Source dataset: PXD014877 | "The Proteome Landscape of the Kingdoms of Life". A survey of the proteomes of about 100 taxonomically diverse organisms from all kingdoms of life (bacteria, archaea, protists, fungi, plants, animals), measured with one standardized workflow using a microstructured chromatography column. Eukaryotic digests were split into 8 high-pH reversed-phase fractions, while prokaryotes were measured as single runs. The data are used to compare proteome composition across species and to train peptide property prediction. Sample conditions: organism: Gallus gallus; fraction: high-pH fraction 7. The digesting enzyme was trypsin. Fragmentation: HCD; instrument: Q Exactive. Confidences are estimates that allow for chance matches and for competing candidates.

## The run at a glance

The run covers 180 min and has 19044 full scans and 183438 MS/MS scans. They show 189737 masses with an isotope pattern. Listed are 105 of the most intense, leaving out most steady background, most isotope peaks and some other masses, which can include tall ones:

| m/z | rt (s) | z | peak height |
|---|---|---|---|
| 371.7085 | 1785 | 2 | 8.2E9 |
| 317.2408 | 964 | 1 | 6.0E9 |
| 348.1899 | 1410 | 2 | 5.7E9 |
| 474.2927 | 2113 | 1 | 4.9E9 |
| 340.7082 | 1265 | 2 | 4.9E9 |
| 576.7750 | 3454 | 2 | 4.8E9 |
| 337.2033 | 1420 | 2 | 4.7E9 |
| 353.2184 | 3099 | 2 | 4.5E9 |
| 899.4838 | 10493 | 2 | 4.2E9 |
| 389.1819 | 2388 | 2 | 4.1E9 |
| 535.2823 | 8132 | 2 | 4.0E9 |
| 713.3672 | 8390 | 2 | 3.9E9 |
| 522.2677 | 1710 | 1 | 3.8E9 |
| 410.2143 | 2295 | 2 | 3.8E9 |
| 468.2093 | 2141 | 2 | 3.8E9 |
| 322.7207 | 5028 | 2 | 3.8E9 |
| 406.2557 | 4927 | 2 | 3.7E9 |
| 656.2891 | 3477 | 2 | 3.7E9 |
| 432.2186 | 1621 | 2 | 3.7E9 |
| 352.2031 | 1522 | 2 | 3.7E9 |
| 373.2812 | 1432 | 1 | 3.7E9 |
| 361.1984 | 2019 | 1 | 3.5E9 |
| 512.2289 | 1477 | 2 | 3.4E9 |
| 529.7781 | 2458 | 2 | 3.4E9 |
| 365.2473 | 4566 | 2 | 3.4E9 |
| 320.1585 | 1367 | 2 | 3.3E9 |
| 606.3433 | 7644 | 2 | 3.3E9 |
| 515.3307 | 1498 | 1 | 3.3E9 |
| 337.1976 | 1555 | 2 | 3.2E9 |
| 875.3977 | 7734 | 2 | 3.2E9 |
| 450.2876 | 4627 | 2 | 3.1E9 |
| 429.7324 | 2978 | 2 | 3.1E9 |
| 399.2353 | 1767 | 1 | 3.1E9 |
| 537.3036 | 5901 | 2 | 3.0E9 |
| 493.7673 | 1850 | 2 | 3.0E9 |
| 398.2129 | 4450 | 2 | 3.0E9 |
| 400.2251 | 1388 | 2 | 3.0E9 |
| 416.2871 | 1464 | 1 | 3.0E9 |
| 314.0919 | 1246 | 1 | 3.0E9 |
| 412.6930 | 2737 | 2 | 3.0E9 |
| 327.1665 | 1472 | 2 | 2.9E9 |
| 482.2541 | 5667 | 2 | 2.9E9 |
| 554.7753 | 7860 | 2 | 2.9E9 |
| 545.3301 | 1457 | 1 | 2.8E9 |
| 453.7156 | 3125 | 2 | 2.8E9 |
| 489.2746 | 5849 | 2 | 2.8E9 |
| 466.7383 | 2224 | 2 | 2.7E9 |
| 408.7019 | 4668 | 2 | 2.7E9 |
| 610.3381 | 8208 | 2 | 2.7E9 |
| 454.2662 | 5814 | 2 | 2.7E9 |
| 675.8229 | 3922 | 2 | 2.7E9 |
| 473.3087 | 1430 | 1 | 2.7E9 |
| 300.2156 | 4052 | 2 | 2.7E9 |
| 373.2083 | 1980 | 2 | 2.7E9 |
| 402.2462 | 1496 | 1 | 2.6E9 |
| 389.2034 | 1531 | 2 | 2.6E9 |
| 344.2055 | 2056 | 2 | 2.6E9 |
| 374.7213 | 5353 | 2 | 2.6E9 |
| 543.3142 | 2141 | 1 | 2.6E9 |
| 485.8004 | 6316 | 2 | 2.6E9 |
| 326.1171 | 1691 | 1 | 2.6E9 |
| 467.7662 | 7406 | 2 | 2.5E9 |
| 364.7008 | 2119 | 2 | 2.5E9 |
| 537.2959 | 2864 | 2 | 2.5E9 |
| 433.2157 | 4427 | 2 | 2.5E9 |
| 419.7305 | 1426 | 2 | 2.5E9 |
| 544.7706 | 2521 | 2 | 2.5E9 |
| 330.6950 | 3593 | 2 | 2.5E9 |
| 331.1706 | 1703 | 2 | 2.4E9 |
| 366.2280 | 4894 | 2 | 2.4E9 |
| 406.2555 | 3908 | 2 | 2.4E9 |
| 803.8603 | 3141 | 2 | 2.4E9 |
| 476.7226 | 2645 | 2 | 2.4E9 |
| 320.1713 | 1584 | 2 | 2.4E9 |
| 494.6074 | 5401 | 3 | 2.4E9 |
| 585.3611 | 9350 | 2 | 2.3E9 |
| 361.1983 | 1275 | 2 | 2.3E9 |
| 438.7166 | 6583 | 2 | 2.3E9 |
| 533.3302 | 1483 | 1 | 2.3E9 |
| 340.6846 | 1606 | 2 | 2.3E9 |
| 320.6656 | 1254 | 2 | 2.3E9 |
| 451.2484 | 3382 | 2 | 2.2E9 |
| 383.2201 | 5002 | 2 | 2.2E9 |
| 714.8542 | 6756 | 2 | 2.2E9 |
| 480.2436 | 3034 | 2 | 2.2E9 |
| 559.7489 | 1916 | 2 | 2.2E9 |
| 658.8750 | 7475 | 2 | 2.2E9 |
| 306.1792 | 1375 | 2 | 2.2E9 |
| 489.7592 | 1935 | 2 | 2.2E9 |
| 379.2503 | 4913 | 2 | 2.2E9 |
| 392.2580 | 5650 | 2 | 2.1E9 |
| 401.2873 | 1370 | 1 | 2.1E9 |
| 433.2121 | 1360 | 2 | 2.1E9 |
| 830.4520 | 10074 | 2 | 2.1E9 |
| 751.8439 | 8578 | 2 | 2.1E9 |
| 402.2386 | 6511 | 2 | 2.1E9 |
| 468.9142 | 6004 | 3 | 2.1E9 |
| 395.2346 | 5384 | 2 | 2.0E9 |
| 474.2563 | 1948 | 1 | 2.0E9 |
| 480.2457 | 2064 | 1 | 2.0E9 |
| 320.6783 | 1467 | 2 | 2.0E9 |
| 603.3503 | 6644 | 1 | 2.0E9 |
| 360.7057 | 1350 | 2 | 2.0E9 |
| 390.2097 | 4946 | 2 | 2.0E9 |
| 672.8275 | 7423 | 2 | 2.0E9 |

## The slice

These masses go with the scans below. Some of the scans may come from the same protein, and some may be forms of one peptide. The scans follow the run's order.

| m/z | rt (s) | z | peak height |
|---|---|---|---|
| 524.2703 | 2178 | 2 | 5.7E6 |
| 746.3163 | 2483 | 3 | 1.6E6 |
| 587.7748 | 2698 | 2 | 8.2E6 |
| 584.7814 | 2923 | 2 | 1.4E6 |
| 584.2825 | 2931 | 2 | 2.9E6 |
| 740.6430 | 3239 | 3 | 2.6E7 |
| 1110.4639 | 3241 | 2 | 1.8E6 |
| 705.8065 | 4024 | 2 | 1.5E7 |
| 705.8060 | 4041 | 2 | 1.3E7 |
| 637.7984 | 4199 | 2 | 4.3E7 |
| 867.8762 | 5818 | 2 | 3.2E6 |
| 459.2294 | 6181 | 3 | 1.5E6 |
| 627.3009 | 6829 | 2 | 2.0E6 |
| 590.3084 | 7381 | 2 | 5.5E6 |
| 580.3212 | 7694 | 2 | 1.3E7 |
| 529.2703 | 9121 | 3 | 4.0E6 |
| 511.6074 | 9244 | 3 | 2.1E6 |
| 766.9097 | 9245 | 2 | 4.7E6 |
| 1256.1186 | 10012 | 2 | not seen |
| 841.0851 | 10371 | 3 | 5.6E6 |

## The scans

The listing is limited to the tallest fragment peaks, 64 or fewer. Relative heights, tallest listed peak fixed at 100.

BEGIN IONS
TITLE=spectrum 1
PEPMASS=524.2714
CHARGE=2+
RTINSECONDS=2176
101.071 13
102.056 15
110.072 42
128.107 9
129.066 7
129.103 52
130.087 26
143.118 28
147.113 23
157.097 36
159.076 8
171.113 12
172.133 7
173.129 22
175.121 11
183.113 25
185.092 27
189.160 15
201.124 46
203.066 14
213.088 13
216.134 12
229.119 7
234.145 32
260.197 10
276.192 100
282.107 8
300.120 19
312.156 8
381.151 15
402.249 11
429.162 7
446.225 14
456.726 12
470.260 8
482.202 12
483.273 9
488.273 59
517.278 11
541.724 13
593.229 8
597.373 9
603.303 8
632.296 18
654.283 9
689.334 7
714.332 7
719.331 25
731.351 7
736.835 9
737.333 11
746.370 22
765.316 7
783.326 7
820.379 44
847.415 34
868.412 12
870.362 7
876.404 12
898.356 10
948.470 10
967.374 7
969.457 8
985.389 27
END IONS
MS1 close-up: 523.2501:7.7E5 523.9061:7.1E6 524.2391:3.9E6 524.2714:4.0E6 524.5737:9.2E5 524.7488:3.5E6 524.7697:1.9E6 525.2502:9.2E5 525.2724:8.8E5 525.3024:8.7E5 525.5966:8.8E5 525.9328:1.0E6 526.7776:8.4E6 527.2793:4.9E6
Best candidate: VTTGAQDDLK
Match confidence: 0.99
Protein: AAA+ ATPase domain-containing protein (RCJMB04_24l18, Q5F3A5)
Peaks accounted for: {"imm. Q": 101.071, "y1-H2O": 129.103, "y1-NH3": 130.087, "y1": 147.113, "a2": 173.129, "b2-H2O": 183.113, "b2": 201.124, "y2": 260.197, "y7": 746.370, "y8": 847.415, "y9": 948.470}

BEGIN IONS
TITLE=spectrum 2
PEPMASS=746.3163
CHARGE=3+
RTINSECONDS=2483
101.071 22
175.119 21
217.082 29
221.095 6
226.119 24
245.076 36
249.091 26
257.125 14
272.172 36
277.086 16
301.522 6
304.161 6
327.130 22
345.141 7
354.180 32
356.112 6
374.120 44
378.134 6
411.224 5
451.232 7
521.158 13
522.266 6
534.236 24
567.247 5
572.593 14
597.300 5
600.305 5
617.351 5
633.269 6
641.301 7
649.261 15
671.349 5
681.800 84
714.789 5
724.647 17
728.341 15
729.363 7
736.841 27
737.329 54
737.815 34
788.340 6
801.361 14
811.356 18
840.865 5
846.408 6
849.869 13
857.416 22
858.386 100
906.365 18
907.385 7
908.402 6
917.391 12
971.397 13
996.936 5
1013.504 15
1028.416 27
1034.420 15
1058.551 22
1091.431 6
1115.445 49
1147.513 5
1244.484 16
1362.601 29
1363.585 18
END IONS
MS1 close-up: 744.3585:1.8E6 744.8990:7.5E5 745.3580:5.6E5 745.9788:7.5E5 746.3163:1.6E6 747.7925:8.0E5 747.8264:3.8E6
Best candidate: DEEM[Oxidation]PQQPPNHEEEEEPR picked at isotope +1
Match confidence: 0.90
Protein: AAA+ ATPase domain-containing protein (RCJMB04_24l18, Q5F3A5)
Peaks accounted for: {"imm. Q": 101.071, "y1": 175.119, "a2": 217.082, "internal PQ": 226.119, "b2": 245.076, "internal EM[Oxidation]-CO": 249.091, "internal QQ": 257.125, "y2": 272.172, "internal EM[Oxidation]": 277.086, "internal PQQ": 354.180, "b3-H2O": 356.112, "b3": 374.120, "internal PQQP": 451.232, "b4": 521.158, "y10^2": 633.269, "y5-H2O": 641.301, "y11^2": 681.800, "p-CH4SO^3": 724.647, "y12-NH3^2": 737.329, "y6": 788.340, "y14-NH3^2": 849.869, "y14^2": 858.386, "b8-CH4SO": 907.385, "y7": 917.391, "b8": 971.397, "y11": 1362.601}

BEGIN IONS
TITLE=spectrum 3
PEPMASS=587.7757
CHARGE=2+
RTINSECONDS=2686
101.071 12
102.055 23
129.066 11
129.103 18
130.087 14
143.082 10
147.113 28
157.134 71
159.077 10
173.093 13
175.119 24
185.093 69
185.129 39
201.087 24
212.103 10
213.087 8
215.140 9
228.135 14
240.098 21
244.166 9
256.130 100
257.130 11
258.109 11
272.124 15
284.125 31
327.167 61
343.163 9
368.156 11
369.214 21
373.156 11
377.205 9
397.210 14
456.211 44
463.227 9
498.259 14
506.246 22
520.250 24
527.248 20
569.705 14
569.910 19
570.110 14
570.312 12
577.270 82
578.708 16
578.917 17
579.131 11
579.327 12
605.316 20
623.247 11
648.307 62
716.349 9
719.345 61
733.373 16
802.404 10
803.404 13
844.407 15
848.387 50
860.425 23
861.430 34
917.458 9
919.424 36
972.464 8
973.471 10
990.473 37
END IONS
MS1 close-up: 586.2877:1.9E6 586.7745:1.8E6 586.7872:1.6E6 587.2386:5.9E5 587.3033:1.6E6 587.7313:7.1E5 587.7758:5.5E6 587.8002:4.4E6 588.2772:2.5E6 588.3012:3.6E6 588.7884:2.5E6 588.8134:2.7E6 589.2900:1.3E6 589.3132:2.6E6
Best candidate: [Acetyl]-AAAAEAAGGGGSSR
Match confidence: 0.99
Protein: E2F transcription factor 5 (E2F5, Q5ZI31)
Peaks accounted for: {"internal AG-CO": 101.071, "imm. E": 102.055, "internal AG": 129.066, "internal AA": 143.082, "internal AE-CO": 173.093, "y1": 175.119, "b2": 185.093, "internal AE": 201.087, "a3": 228.135, "b3": 256.130, "internal AAE": 272.124, "b4": 327.167, "internal AAAE": 343.163, "b5": 456.211, "y5": 463.227, "y6": 520.250, "b6": 527.248, "y7": 577.270, "y8": 648.307, "y9": 719.345, "y10": 848.387, "y11": 919.424}

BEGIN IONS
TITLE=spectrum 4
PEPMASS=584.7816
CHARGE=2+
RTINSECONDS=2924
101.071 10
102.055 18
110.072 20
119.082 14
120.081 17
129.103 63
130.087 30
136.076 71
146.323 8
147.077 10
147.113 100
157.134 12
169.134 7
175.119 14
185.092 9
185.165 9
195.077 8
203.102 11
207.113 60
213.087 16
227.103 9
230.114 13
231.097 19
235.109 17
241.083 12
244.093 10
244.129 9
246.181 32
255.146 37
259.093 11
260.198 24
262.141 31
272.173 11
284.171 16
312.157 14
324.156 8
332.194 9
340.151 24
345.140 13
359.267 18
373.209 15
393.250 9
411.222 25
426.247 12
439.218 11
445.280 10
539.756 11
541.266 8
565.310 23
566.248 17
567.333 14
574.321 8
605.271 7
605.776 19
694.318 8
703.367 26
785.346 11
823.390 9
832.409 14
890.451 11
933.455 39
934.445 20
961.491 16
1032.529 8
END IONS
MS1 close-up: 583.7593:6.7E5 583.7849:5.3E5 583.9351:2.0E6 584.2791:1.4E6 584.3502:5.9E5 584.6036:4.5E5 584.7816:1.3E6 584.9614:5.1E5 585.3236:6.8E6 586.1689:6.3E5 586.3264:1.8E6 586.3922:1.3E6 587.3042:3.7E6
Best candidate: AYTEEELNAK picked at isotope +1
Match confidence: 0.99
Protein: F-actin monooxygenase (MICAL3, A0A8V0YI48)
Peaks accounted for: {"imm. E": 102.055, "y1-H2O": 129.103, "y1-NH3": 130.087, "imm. Y": 136.076, "y1": 147.113, "a2": 207.113, "b2": 235.109, "y3": 332.194, "y4": 445.280, "y9-H2O^2": 539.756, "y5": 574.321, "y6": 703.367, "y7": 832.409, "y8": 933.455}

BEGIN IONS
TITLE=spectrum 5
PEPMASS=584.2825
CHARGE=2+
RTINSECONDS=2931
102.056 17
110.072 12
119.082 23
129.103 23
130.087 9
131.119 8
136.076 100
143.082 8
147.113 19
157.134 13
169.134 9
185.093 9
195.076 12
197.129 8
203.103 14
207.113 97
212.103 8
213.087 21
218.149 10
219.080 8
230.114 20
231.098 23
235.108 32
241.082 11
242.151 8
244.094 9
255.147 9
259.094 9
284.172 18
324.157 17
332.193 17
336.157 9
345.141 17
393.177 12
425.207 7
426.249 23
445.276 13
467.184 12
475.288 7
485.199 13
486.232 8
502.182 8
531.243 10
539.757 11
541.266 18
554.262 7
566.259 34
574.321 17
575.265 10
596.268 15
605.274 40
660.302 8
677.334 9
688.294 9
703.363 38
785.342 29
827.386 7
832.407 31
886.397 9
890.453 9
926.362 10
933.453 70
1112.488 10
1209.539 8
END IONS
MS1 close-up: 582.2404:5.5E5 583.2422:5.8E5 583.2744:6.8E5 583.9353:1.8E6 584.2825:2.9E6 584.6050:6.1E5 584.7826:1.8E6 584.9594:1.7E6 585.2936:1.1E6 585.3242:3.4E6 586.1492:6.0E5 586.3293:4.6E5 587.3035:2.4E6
Best candidate: AYTEEELNAK
Match confidence: 0.99
Protein: F-actin monooxygenase (MICAL3, A0A8V0YI48)
Peaks accounted for: {"imm. E": 102.056, "y1-H2O": 129.103, "y1-NH3": 130.087, "imm. Y": 136.076, "y1": 147.113, "internal TE-CO": 203.103, "a2": 207.113, "internal TE-H2O": 213.087, "y2": 218.149, "internal TE": 231.098, "b2": 235.108, "internal EE-H2O": 241.082, "internal EE": 259.094, "y3": 332.193, "b3": 336.157, "y4": 445.276, "y9-H2O^2": 539.757, "y5": 574.321, "y6": 703.363, "y7": 832.407, "y8": 933.453}
Probable co-eluting peptide: TQDPVPPETPSDSDHK (3+), giving b2 230.114, y2 284.172, b3 345.141, y4 486.232, b5 541.266, y6 688.294, y7 785.342, y8 886.397, y10 1112.488, y11 1209.539

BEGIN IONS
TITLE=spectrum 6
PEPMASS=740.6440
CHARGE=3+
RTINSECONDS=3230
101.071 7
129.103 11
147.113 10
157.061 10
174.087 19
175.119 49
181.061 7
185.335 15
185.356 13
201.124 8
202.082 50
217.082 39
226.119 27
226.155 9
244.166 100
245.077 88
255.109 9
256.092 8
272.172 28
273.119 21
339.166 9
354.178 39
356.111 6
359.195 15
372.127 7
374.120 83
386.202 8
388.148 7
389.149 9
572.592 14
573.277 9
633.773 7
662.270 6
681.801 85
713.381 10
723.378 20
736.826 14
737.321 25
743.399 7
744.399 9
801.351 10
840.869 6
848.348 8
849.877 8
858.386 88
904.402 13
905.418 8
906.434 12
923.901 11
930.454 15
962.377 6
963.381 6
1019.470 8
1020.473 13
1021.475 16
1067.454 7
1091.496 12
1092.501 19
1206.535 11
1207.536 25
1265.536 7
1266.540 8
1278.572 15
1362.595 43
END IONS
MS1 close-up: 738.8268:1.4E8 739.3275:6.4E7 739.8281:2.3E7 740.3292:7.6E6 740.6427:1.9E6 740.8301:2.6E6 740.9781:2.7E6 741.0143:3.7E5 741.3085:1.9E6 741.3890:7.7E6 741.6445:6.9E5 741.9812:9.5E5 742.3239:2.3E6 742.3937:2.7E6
Best candidate: DEEMPQQPPNHEEEEEPR
Match confidence: 0.90
Protein: AAA+ ATPase domain-containing protein (RCJMB04_24l18, Q5F3A5)
Peaks accounted for: {"imm. Q": 101.071, "y1": 175.119, "a2": 217.082, "internal PQ": 226.119, "b2": 245.077, "y2": 272.172, "internal PQQ": 354.178, "b3-H2O": 356.111, "b3": 374.120, "y11^2": 681.801, "y12-H2O^2": 736.826, "y12-NH3^2": 737.321, "y13-NH3^2": 801.351, "y14-NH3^2": 849.877, "y14^2": 858.386, "y15^2": 923.901, "y10": 1265.536, "y10 isotope": 1266.540, "y11": 1362.595}

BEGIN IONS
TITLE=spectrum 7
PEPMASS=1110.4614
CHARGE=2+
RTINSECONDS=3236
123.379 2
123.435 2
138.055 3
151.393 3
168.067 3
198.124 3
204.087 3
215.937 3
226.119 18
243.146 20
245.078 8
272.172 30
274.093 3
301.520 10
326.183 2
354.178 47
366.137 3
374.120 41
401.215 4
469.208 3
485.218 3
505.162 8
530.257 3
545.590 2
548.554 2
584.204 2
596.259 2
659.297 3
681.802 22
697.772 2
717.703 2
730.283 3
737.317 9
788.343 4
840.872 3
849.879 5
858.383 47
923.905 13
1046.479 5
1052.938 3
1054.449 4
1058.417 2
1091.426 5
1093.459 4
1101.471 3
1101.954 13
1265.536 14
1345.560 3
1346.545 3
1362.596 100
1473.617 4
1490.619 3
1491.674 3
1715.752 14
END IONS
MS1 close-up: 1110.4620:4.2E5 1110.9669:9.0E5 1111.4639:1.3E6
Same neutral mass as scan 6, at another charge and at about the same time. Recurring here: scan 6's b2, b3, y2, y10, y11, y11^2, y14^2 and y15^2.
Best candidate: DEEMPQQPPNHEEEEEPR
Match confidence: 0.99
Protein: AAA+ ATPase domain-containing protein (RCJMB04_24l18, Q5F3A5)
Peaks accounted for: {"internal PQ-CO": 198.124, "internal PQ": 226.119, "b2": 245.078, "y2": 272.172, "internal PQQ": 354.178, "b3": 374.120, "y3": 401.215, "internal MPQQ": 485.218, "b4": 505.162, "y4": 530.257, "b5-H2O": 584.204, "y5": 659.297, "y11^2": 681.802, "b6": 730.283, "y12-NH3^2": 737.317, "y6": 788.343, "y14-NH3^2": 849.879, "y14^2": 858.383, "y15^2": 923.905, "y17^2": 1052.938, "y8": 1054.449, "p-H2O^2": 1101.471, "p-NH3^2": 1101.954, "y10": 1265.536, "y11-NH3": 1345.560, "y11": 1362.596, "y12-NH3": 1473.617, "y14": 1715.752}

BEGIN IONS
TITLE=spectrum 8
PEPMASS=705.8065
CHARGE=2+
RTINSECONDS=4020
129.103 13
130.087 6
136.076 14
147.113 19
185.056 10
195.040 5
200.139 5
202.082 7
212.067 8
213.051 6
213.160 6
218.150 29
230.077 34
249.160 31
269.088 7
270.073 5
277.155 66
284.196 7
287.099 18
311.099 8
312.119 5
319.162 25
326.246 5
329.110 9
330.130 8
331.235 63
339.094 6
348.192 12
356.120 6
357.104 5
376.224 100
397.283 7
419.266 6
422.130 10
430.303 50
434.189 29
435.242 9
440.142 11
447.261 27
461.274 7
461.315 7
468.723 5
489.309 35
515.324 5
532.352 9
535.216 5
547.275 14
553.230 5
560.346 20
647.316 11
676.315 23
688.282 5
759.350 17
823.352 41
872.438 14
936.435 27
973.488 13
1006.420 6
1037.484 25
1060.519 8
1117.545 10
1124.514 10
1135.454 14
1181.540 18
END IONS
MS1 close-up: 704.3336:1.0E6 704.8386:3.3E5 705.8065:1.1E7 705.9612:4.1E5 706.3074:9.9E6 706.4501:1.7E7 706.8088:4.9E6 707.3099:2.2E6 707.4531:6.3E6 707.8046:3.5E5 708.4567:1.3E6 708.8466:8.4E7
Best candidate: DNGSTLM[Oxidation]EIDGDK
Match confidence: 0.99
Protein: Actin like 6A (ACTL6A, A0A8V0YYJ9)
Peaks accounted for: {"y1-H2O": 129.103, "y1-NH3": 130.087, "y1": 147.113, "a2": 202.082, "b2-H2O": 212.067, "b2-NH3": 213.051, "b2": 230.077, "b3-H2O": 269.088, "b3-NH3": 270.073, "b3": 287.099, "y3": 319.162, "b4-H2O": 356.120, "b4-NH3": 357.104, "y4": 434.189, "y8^2": 468.723, "y5": 547.275, "y6": 676.315, "y7-CH4SO": 759.350, "y7": 823.352, "y8-CH4SO": 872.438, "y8": 936.435, "y9-CH4SO": 973.488, "y9": 1037.484, "y10-CH4SO": 1060.519, "y11-CH4SO": 1117.545, "y10": 1124.514, "y11": 1181.540}

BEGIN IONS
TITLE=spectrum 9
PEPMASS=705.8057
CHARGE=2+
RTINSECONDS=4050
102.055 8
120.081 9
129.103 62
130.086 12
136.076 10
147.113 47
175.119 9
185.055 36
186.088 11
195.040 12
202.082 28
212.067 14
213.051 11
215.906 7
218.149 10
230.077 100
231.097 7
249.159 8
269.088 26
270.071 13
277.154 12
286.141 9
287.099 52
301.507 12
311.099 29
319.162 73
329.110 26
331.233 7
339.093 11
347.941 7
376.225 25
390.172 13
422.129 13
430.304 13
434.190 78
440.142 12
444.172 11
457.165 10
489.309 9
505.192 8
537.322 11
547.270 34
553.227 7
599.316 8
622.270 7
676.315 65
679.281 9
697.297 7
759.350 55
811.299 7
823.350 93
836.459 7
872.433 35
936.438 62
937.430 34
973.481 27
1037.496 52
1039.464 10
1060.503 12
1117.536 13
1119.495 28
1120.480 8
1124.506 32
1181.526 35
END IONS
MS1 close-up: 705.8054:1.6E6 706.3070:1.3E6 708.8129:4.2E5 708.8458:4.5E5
The same precursor as scan 8. Shared peaks include scan 8's y4, y5, y6, y7, y8, y9, y10 and y11.
Best candidate: DNGSTLM[Oxidation]EIDGDK
Match confidence: 0.99
Protein: Actin like 6A (ACTL6A, A0A8V0YYJ9)
Peaks accounted for: {"imm. E": 102.055, "y1-H2O": 129.103, "y1-NH3": 130.086, "y1": 147.113, "a2": 202.082, "b2-H2O": 212.067, "b2-NH3": 213.051, "b2": 230.077, "b3-H2O": 269.088, "b3-NH3": 270.071, "internal IDG": 286.141, "b3": 287.099, "y3": 319.162, "internal LM[Oxidation]E": 390.172, "y4": 434.190, "b5-H2O": 457.165, "y5": 547.270, "y6": 676.315, "p-NH3^2": 697.297, "y7-CH4SO": 759.350, "y7": 823.350, "y8-CH4SO": 872.433, "y8": 936.438, "y9-CH4SO": 973.481, "y9": 1037.496, "y11-CH4SO": 1117.536, "y10": 1124.506, "y11": 1181.526}

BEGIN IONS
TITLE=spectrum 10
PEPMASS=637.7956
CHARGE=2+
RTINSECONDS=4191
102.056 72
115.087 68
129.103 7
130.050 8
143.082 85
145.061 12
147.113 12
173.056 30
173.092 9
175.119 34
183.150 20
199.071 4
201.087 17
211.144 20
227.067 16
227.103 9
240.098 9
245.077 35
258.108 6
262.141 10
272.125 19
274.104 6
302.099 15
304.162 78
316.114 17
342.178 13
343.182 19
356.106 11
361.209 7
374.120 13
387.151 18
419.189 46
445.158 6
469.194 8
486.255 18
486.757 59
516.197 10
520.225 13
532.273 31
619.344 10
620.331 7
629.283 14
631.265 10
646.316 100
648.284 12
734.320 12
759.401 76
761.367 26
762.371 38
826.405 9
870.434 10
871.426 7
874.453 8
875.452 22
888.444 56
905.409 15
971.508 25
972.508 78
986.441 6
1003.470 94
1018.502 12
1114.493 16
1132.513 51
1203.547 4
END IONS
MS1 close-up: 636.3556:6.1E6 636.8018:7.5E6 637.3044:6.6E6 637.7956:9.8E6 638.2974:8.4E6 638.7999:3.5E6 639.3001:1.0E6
Best candidate: AAEDELNIDER
Match confidence: 0.99
Protein: AAA+ ATPase domain-containing protein (RCJMB04_24l18, Q5F3A5)
Peaks accounted for: {"imm. E": 102.056, "a2": 115.087, "b2": 143.082, "internal AE-CO": 173.092, "y1": 175.119, "internal AE": 201.087, "internal ED-H2O": 227.067, "internal ED": 245.077, "b3": 272.125, "y2": 304.162, "internal AED": 316.114, "internal EDE": 374.120, "b4": 387.151, "y3": 419.189, "internal AEDE": 445.158, "b5": 516.197, "y4": 532.273, "b6": 629.283, "y5": 646.316, "y6": 759.401, "y7-H2O": 870.434, "y7": 888.444, "y8-NH3": 986.441, "y8": 1003.470, "y9-H2O": 1114.493, "y9": 1132.513, "y10": 1203.547}

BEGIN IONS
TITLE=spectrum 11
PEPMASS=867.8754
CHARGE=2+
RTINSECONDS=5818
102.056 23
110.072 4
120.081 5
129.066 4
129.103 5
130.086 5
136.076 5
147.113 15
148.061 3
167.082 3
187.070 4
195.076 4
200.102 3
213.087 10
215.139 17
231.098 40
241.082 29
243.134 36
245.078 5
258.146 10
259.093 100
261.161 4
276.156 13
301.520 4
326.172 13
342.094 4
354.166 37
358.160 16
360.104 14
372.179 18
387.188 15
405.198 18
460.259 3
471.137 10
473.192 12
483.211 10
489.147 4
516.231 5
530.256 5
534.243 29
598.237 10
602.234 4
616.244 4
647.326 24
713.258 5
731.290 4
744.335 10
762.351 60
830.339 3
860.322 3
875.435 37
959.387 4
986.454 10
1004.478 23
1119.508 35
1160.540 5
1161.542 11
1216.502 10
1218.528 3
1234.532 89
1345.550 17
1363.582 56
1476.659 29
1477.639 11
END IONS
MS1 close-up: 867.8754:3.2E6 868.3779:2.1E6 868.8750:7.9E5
Best candidate: EELEDDEIDLEEEK
Match confidence: 0.99
Protein: Calmegin (CLGN, A0A8V0XWB1)
Peaks accounted for: {"a1": 102.056, "y1-H2O": 129.103, "y1-NH3": 130.086, "y1": 147.113, "internal EL-CO": 215.139, "a2": 231.098, "b2-H2O": 241.082, "internal EL": 243.134, "internal ED": 245.078, "y2-H2O": 258.146, "b2": 259.093, "y2": 276.156, "internal EDD-H2O": 342.094, "b3-H2O": 354.166, "internal LED": 358.160, "internal EDD": 360.104, "b3": 372.179, "y3-H2O": 387.188, "y3": 405.198, "internal LEDD": 473.192, "b4-H2O": 483.211, "internal EDDE": 489.147, "y4-H2O": 516.231, "y4": 534.243, "b5-H2O": 598.237, "b5": 616.244, "y5": 647.326, "b6-H2O": 713.258, "y6-H2O": 744.335, "y6": 762.351, "b7": 860.322, "y7": 875.435, "y8": 1004.478, "y9": 1119.508, "y10": 1234.532, "y11": 1363.582, "y12": 1476.659}

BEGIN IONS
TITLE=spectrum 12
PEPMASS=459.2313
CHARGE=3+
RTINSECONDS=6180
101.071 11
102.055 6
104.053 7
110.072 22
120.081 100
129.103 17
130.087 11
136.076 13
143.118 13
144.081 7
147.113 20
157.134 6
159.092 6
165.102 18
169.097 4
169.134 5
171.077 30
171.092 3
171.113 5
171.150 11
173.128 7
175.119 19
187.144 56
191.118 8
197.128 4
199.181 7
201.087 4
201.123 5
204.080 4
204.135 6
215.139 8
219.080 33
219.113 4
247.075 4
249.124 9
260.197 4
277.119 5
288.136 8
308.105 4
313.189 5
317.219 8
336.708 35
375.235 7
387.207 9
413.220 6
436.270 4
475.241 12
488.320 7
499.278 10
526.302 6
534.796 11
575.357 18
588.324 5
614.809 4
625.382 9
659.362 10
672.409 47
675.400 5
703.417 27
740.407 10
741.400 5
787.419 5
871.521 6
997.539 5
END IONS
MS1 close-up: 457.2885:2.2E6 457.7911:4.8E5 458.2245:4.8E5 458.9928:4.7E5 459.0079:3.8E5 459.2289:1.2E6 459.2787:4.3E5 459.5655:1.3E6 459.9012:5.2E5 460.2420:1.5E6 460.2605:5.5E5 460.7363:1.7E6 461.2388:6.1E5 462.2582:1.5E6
Best candidate: FC[Carbamidomethyl]AGSIDHISIR
Match confidence: 0.99
Protein: F-actin monooxygenase (MICAL3, A0A8V0YI48) (or a close relative)
Peaks accounted for: {"imm. H": 110.072, "imm. F": 120.081, "y1": 175.119, "b2": 308.105, "y5^2": 313.189, "y3": 375.235, "y4": 488.320, "y9^2": 499.278, "y10^2": 534.796, "y11^2": 614.809, "y5": 625.382, "y6": 740.407, "y9": 997.539}

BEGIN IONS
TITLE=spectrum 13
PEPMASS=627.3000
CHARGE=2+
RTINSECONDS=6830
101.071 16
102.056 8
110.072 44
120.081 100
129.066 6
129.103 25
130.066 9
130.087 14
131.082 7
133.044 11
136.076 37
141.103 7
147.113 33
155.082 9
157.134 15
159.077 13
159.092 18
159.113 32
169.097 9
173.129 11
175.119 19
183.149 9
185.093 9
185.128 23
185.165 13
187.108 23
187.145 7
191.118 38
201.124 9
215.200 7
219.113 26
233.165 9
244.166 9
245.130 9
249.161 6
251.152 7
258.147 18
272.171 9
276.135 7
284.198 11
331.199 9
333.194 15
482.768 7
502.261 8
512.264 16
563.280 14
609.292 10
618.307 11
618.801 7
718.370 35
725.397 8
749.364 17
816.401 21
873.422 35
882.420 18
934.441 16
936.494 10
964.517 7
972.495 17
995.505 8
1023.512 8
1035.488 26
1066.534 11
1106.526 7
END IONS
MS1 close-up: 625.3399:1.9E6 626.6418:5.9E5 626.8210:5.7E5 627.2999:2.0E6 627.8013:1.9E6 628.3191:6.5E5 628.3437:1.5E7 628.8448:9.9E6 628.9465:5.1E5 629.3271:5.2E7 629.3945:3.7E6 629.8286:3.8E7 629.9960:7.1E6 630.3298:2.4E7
Best candidate: FATGQWTEWK
Match confidence: 0.99
Protein: Leucine-zipper-like transcriptional regulator 1 (LZTR1, Q8N653, Homo sapiens)
Peaks accounted for: {"imm. Q": 101.071, "imm. E": 102.056, "imm. F": 120.081, "y1-H2O": 129.103, "y1-NH3": 130.087, "y1": 147.113, "imm. W": 159.092, "a2": 191.118, "b2": 219.113, "y2": 333.194, "y4": 563.280, "y5": 749.364, "y7": 934.441, "y8": 1035.488, "y9": 1106.526}

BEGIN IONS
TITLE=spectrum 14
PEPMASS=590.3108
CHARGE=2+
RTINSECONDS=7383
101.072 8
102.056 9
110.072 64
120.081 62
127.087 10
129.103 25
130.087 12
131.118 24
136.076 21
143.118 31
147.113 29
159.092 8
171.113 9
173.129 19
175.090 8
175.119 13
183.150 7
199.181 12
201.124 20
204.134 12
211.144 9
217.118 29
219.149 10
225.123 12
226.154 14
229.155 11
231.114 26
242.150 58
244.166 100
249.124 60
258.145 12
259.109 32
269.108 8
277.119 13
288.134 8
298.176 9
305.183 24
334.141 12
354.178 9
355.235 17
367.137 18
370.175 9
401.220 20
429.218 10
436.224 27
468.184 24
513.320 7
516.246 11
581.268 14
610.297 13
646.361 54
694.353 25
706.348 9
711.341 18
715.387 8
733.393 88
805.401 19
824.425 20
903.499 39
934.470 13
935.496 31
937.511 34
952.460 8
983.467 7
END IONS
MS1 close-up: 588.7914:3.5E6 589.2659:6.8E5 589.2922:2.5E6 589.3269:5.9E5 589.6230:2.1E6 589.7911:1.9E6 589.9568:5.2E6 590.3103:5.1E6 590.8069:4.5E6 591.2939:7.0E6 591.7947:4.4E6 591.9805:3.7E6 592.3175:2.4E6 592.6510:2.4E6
Best candidate: EFGISPIMTGK
Match confidence: 0.90
Protein: F-actin monooxygenase (MICAL3, A0A8V0YI48)
Peaks accounted for: {"a1": 102.056, "imm. F": 120.081, "y1-H2O": 129.103, "y1-NH3": 130.087, "y1": 147.113, "y2": 204.134, "a2": 249.124, "internal GIS": 258.145, "b2-H2O": 259.109, "b2": 277.119, "internal ISP": 298.176, "y3": 305.183, "b3": 334.141, "b4-H2O": 429.218, "y4": 436.224, "b5-H2O": 516.246, "y6": 646.361, "y7-H2O": 715.387, "y7": 733.393, "y9": 903.499}

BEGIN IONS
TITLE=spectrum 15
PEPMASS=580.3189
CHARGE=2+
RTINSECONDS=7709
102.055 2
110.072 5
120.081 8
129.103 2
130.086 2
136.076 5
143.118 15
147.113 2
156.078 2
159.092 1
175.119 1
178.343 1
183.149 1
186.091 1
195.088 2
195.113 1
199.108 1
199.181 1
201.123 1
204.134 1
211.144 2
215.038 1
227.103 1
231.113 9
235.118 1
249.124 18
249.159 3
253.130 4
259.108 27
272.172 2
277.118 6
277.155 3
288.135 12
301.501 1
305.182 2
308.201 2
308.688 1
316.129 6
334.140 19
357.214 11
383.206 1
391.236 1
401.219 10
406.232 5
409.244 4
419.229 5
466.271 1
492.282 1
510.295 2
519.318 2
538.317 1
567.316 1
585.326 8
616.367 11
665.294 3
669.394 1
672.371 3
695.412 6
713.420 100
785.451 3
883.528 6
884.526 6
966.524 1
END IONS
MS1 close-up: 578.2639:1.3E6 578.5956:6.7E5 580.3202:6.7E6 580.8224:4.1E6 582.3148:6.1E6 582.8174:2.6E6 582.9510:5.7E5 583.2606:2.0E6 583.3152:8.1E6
Best candidate: EFGIPPLTTGK
Match confidence: 0.99
Protein: a variant or close relative of F-actin monooxygenase (MICAL3, A0A8V0YI48)
Peaks accounted for: {"a1": 102.055, "imm. F": 120.081, "y1-H2O": 129.103, "y1-NH3": 130.086, "y1": 147.113, "internal IP-CO": 183.149, "internal PP": 195.113, "y2": 204.134, "internal IP": 211.144, "a2": 249.124, "b2-H2O": 259.108, "b2": 277.118, "y3": 305.182, "y6^2": 308.688, "b3-H2O": 316.129, "b3": 334.140, "y7^2": 357.214, "y4": 406.232, "internal PPLT": 409.244, "internal PPLTT": 510.295, "y5": 519.318, "internal PPLTTG": 567.316, "y6": 616.367, "y7-H2O": 695.412, "y7": 713.420, "y9": 883.528, "y9 isotope": 884.526}

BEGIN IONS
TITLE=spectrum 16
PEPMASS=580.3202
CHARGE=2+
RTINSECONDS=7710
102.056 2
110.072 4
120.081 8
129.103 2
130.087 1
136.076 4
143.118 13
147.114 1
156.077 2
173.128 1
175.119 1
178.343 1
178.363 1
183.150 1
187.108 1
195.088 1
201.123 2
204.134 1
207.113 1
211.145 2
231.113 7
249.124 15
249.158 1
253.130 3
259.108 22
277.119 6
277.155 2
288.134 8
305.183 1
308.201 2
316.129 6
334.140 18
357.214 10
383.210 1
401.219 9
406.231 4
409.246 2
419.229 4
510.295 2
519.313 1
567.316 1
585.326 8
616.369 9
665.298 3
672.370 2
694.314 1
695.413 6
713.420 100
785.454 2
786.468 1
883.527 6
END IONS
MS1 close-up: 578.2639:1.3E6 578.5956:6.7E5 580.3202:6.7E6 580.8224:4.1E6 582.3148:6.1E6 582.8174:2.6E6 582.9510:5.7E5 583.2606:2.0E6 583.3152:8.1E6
The same precursor as scan 15 and at about the same time. Shared peaks include scan 15's y2, y3, y4, y5, y6, y7, y7^2 and y9.
Best candidate: EFGIPPLTTGK
Match confidence: 0.99
Protein: a variant or close relative of F-actin monooxygenase (MICAL3, A0A8V0YI48)
Peaks accounted for: {"a1": 102.056, "imm. F": 120.081, "y1-H2O": 129.103, "y1-NH3": 130.087, "y1": 147.114, "internal IP-CO": 183.150, "y2-NH3": 187.108, "y2": 204.134, "internal IP": 211.145, "a2": 249.124, "b2-H2O": 259.108, "b2": 277.119, "y3": 305.183, "b3-H2O": 316.129, "b3": 334.140, "y7^2": 357.214, "y4": 406.231, "internal PPLT": 409.246, "internal PPLTT": 510.295, "y5": 519.313, "internal PPLTTG": 567.316, "y6": 616.369, "y7-H2O": 695.413, "y7": 713.420, "y9": 883.527}

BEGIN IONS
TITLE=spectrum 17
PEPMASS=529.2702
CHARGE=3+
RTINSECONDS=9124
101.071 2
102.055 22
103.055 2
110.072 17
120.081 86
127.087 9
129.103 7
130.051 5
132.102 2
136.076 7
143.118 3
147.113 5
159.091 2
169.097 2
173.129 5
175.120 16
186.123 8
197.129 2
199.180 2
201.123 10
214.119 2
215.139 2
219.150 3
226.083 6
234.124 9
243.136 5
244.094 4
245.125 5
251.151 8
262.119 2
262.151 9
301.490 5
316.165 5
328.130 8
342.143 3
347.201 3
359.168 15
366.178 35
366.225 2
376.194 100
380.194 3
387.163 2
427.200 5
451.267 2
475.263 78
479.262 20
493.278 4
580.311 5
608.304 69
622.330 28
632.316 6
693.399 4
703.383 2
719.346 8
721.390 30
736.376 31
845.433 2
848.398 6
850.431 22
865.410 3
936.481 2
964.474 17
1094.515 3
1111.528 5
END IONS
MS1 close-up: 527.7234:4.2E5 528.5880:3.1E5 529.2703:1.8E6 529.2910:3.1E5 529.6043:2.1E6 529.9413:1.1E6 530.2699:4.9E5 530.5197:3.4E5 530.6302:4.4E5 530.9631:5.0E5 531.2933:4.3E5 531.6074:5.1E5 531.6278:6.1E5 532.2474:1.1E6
Best candidate: DIHLEIENFVNSR
Match confidence: 0.99
Protein: F-actin monooxygenase (MICAL3, A0A8V0YI48)
Peaks accounted for: {"imm. E": 102.055, "imm. H": 110.072, "imm. F": 120.081, "y1": 175.120, "internal VN-CO": 186.123, "a2": 201.123, "internal VN": 214.119, "internal LE-CO": 215.139, "internal EN-H2O": 226.083, "internal NF-CO": 234.124, "internal LE": 243.136, "internal EN": 244.094, "y2-NH3": 245.125, "internal IH": 251.151, "internal NF": 262.119, "y2": 262.151, "y3-NH3": 359.168, "b3": 366.178, "y3": 376.194, "internal HLE": 380.194, "a4": 451.267, "y4": 475.263, "b4": 479.262, "internal IHLE": 493.278, "a5": 580.311, "b5": 608.304, "y5": 622.330, "b6-H2O": 703.383, "y6-NH3": 719.346, "b6": 721.390, "y6": 736.376, "y7-NH3": 848.398, "b7": 850.431, "y7": 865.410, "a8": 936.481, "b8": 964.474, "b9-NH3": 1094.515}

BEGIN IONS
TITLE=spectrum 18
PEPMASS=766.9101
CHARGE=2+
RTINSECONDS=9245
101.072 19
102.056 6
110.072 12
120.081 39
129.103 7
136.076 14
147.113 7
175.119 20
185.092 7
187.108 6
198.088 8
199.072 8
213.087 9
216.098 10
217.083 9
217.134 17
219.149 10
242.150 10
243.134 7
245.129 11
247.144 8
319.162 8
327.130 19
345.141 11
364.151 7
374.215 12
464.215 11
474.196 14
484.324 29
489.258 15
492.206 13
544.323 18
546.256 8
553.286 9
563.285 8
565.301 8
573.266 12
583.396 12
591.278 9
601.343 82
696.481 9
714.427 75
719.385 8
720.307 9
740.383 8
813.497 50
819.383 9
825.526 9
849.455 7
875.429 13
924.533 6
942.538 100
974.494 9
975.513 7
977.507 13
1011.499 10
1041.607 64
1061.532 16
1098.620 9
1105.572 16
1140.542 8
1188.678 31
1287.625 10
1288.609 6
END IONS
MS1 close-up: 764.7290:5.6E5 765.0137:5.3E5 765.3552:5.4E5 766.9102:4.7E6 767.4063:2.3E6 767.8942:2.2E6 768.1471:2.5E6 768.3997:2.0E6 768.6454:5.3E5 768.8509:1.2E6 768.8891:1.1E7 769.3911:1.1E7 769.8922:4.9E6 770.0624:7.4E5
Best candidate: AGSEFVEVIGGIGAAR
Match confidence: 0.50
Alternatives: AGSEFVEVIGGLGAAR, 0.50
These differ only by I and L, which have the same mass.
Protein: AAA+ ATPase domain-containing protein (RCJMB04_24l18, Q5F3A5)
Fragments explained for the first candidate: {"a2": 101.072, "imm. E": 102.056, "imm. F": 120.081, "y1": 175.119, "b3-H2O": 198.088, "internal SE-H2O": 199.072, "b3": 216.098, "internal SE": 217.083, "internal FV-CO": 219.149, "internal IGA": 242.150, "internal FV": 247.144, "b4-H2O": 327.130, "b4": 345.141, "internal SEF": 364.151, "y4": 374.215, "a5": 464.215, "b5-H2O": 474.196, "b5": 492.206, "y6": 544.323, "a6": 563.285, "b6-H2O": 573.266, "b6": 591.278, "y7": 601.343, "y8": 714.427, "y9": 813.497, "b8": 819.383, "y10-H2O": 924.533, "y10": 942.538, "y11": 1041.607, "y12": 1188.678}

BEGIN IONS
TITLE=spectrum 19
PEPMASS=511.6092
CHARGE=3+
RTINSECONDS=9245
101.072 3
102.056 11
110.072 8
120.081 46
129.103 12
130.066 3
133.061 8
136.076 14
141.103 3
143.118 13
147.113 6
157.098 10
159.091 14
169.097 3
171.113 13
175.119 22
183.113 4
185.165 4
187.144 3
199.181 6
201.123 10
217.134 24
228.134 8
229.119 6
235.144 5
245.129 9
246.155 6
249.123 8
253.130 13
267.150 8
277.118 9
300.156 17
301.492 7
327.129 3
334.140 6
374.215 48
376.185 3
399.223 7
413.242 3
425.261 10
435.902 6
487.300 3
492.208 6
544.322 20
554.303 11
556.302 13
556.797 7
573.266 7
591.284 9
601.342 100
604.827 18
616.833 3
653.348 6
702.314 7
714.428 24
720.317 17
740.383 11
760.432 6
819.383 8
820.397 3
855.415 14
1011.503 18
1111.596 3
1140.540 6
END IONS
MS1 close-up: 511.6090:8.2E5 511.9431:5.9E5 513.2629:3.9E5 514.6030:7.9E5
Best candidate: AGSEFVEVIGGIGAAR
Match confidence: 0.50
Alternatives: AGSEFVEVIGGLGAAR, 0.50
These differ only by I and L, which have the same mass.
Protein: AAA+ ATPase domain-containing protein (RCJMB04_24l18, Q5F3A5)
Fragments explained for the first candidate: {"a2": 101.072, "imm. E": 102.056, "imm. F": 120.081, "internal IG-CO": 143.118, "internal IG": 171.113, "y1": 175.119, "internal VE-CO": 201.123, "internal IGG": 228.134, "internal VE": 229.119, "y2": 246.155, "internal EF-CO": 249.123, "internal EF": 277.118, "b4-H2O": 327.129, "y4": 374.215, "internal EFV": 376.185, "internal EVIG": 399.223, "y5": 487.300, "b5": 492.208, "y6": 544.322, "b6-H2O": 573.266, "b6": 591.284, "y7": 601.342, "b7-H2O": 702.314, "y8": 714.428, "b7": 720.317, "b8": 819.383}

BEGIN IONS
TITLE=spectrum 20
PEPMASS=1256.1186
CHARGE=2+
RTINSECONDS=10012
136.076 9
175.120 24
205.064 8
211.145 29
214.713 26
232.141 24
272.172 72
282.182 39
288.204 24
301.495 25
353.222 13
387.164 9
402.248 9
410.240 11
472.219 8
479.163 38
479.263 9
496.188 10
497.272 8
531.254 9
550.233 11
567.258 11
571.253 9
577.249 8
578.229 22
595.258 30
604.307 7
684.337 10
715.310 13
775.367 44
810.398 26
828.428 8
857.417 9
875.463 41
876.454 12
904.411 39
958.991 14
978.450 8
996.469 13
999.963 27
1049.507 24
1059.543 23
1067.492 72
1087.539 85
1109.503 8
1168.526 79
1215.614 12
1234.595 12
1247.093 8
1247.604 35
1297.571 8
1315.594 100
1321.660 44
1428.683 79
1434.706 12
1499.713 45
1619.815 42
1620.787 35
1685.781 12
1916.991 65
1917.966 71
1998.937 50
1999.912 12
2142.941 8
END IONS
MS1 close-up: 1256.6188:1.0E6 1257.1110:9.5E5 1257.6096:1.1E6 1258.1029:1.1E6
Best candidate: QYGM[Oxidation]VPSIGQISFPDGESTVGIGR
Match confidence: 0.90
Protein: AAA+ ATPase domain-containing protein (RCJMB04_24l18, Q5F3A5)
Peaks accounted for: {"imm. Y": 136.076, "y1": 175.120, "y2": 232.141, "y4": 402.248, "b4-NH3": 479.163, "b4": 496.188, "a5": 567.258, "b5-H2O": 577.249, "b5-NH3": 578.229, "b5": 595.258, "y16^2": 810.398, "b8-CH4SO": 828.428, "y9": 875.463, "y19^2": 958.991, "y11": 1087.539, "y12": 1234.595, "p-H2O^2": 1247.093, "p-NH3^2": 1247.604, "y13": 1321.660, "y14": 1434.706, "y16": 1619.815, "y19": 1916.991}

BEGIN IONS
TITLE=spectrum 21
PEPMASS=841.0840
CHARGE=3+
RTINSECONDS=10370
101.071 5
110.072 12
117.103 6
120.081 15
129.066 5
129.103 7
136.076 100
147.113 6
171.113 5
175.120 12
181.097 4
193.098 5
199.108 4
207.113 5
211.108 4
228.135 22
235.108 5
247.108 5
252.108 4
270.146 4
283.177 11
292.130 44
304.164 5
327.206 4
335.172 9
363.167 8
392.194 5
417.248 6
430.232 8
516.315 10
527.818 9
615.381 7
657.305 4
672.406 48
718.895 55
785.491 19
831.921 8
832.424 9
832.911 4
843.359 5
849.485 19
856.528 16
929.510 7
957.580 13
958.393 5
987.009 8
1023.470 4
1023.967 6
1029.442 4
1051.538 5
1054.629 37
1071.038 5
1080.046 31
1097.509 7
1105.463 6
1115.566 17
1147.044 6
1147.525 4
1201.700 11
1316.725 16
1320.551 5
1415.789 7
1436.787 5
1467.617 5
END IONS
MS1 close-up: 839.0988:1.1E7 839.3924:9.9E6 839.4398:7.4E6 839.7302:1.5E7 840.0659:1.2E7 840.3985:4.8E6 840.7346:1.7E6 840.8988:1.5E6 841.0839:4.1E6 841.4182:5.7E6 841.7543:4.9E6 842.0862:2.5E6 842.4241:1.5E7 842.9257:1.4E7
Best candidate: AGYAGEDC[Carbamidomethyl]PK[Carbamidomethyl]VDFPTAIGVVLER
Match confidence: 0.75
Alternatives: none of these, 0.25
Protein: Actin-like protein 6A (Actl6a, Q9Z2N8, Mus musculus), if the peptide is right
Peaks accounted for: {"a2": 101.071, "imm. F": 120.081, "b2": 129.066, "imm. Y": 136.076, "internal IG": 171.113, "y1": 175.120, "internal PT-H2O": 181.097, "internal PT": 199.108, "internal YA-CO": 207.113, "internal YA": 235.108, "internal PTA": 270.146, "internal PK[Carbamidomethyl]": 283.177, "b3": 292.130, "y2": 304.164, "a4": 335.172, "b4": 363.167, "y3": 417.248, "y4": 516.315, "y10^2": 527.818, "y5": 615.381, "y6": 672.406, "y7": 785.491, "y15^2": 849.485, "y8": 856.528, "y16^2": 929.510, "y9": 957.580, "y17^2": 987.009, "y18^2": 1051.538, "y10": 1054.629, "y19-H2O^2": 1071.038, "y19^2": 1080.046, "y20^2": 1115.566, "y11": 1201.700, "y12": 1316.725, "b12": 1320.551, "y13": 1415.789, "b13": 1467.617}

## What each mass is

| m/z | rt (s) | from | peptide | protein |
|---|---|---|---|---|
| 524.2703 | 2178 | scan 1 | VTTGAQDDLK | AAA+ ATPase domain-containing protein (Q5F3A5) |
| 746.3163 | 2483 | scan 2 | DEEM[Oxidation]PQQPPNHEEEEEPR picked at isotope +1 | AAA+ ATPase domain-containing protein (Q5F3A5) |
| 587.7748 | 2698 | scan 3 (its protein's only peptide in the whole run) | [Acetyl]-AAAAEAAGGGGSSR | E2F5 (rests on one peptide) |
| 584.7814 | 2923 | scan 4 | AYTEEELNAK picked at isotope +1 | MICAL3 |
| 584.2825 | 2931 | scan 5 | AYTEEELNAK | MICAL3 |
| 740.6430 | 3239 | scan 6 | DEEMPQQPPNHEEEEEPR | AAA+ ATPase domain-containing protein (Q5F3A5) |
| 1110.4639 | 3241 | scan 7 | DEEMPQQPPNHEEEEEPR | AAA+ ATPase domain-containing protein (Q5F3A5) |
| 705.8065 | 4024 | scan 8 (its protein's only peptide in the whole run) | DNGSTLM[Oxidation]EIDGDK | ACTL6A (rests on one peptide) |
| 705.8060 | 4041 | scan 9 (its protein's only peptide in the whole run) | DNGSTLM[Oxidation]EIDGDK | ACTL6A (rests on one peptide) |
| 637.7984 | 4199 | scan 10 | AAEDELNIDER | AAA+ ATPase domain-containing protein (Q5F3A5) |
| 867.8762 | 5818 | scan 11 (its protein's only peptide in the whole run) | EELEDDEIDLEEEK | CLGN (rests on one peptide) |
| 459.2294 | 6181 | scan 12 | FC[Carbamidomethyl]AGSIDHISIR | MICAL3 (or a close relative) |
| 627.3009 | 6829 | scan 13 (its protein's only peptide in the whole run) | FATGQWTEWK | LZTR1 (rests on one peptide) |
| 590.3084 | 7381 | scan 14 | EFGISPIMTGK | MICAL3 |
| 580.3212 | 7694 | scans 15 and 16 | EFGIPPLTTGK | a variant or close relative of MICAL3 |
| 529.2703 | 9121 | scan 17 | DIHLEIENFVNSR | MICAL3 |
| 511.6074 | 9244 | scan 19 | AGSEFVEVIGGIGAAR (I or L uncertain) | AAA+ ATPase domain-containing protein (Q5F3A5) |
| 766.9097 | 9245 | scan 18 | AGSEFVEVIGGIGAAR (I or L uncertain) | AAA+ ATPase domain-containing protein (Q5F3A5) |
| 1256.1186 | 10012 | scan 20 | QYGM[Oxidation]VPSIGQISFPDGESTVGIGR | AAA+ ATPase domain-containing protein (Q5F3A5) |
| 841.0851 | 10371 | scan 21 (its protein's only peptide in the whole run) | AGYAGEDC[Carbamidomethyl]PK[Carbamidomethyl]VDFPTAIGVVLER (uncertain) | Actl6a, if the peptide is right (rests on one peptide) |

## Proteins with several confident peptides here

- Scans 1, 2, 6, 7, 10, 18, 19 and 20: 5 peptides of AAA+ ATPase domain-containing protein (RCJMB04_24l18, Q5F3A5). These scans cover residues 201-211, 347-362, 616-625, 637-660 and 747-764 of its 768 residues.
- Scans 4, 5, 12, 14, 15, 16 and 17: 5 peptides of F-actin monooxygenase (MICAL3, A0A8V0YI48) or of its close relatives.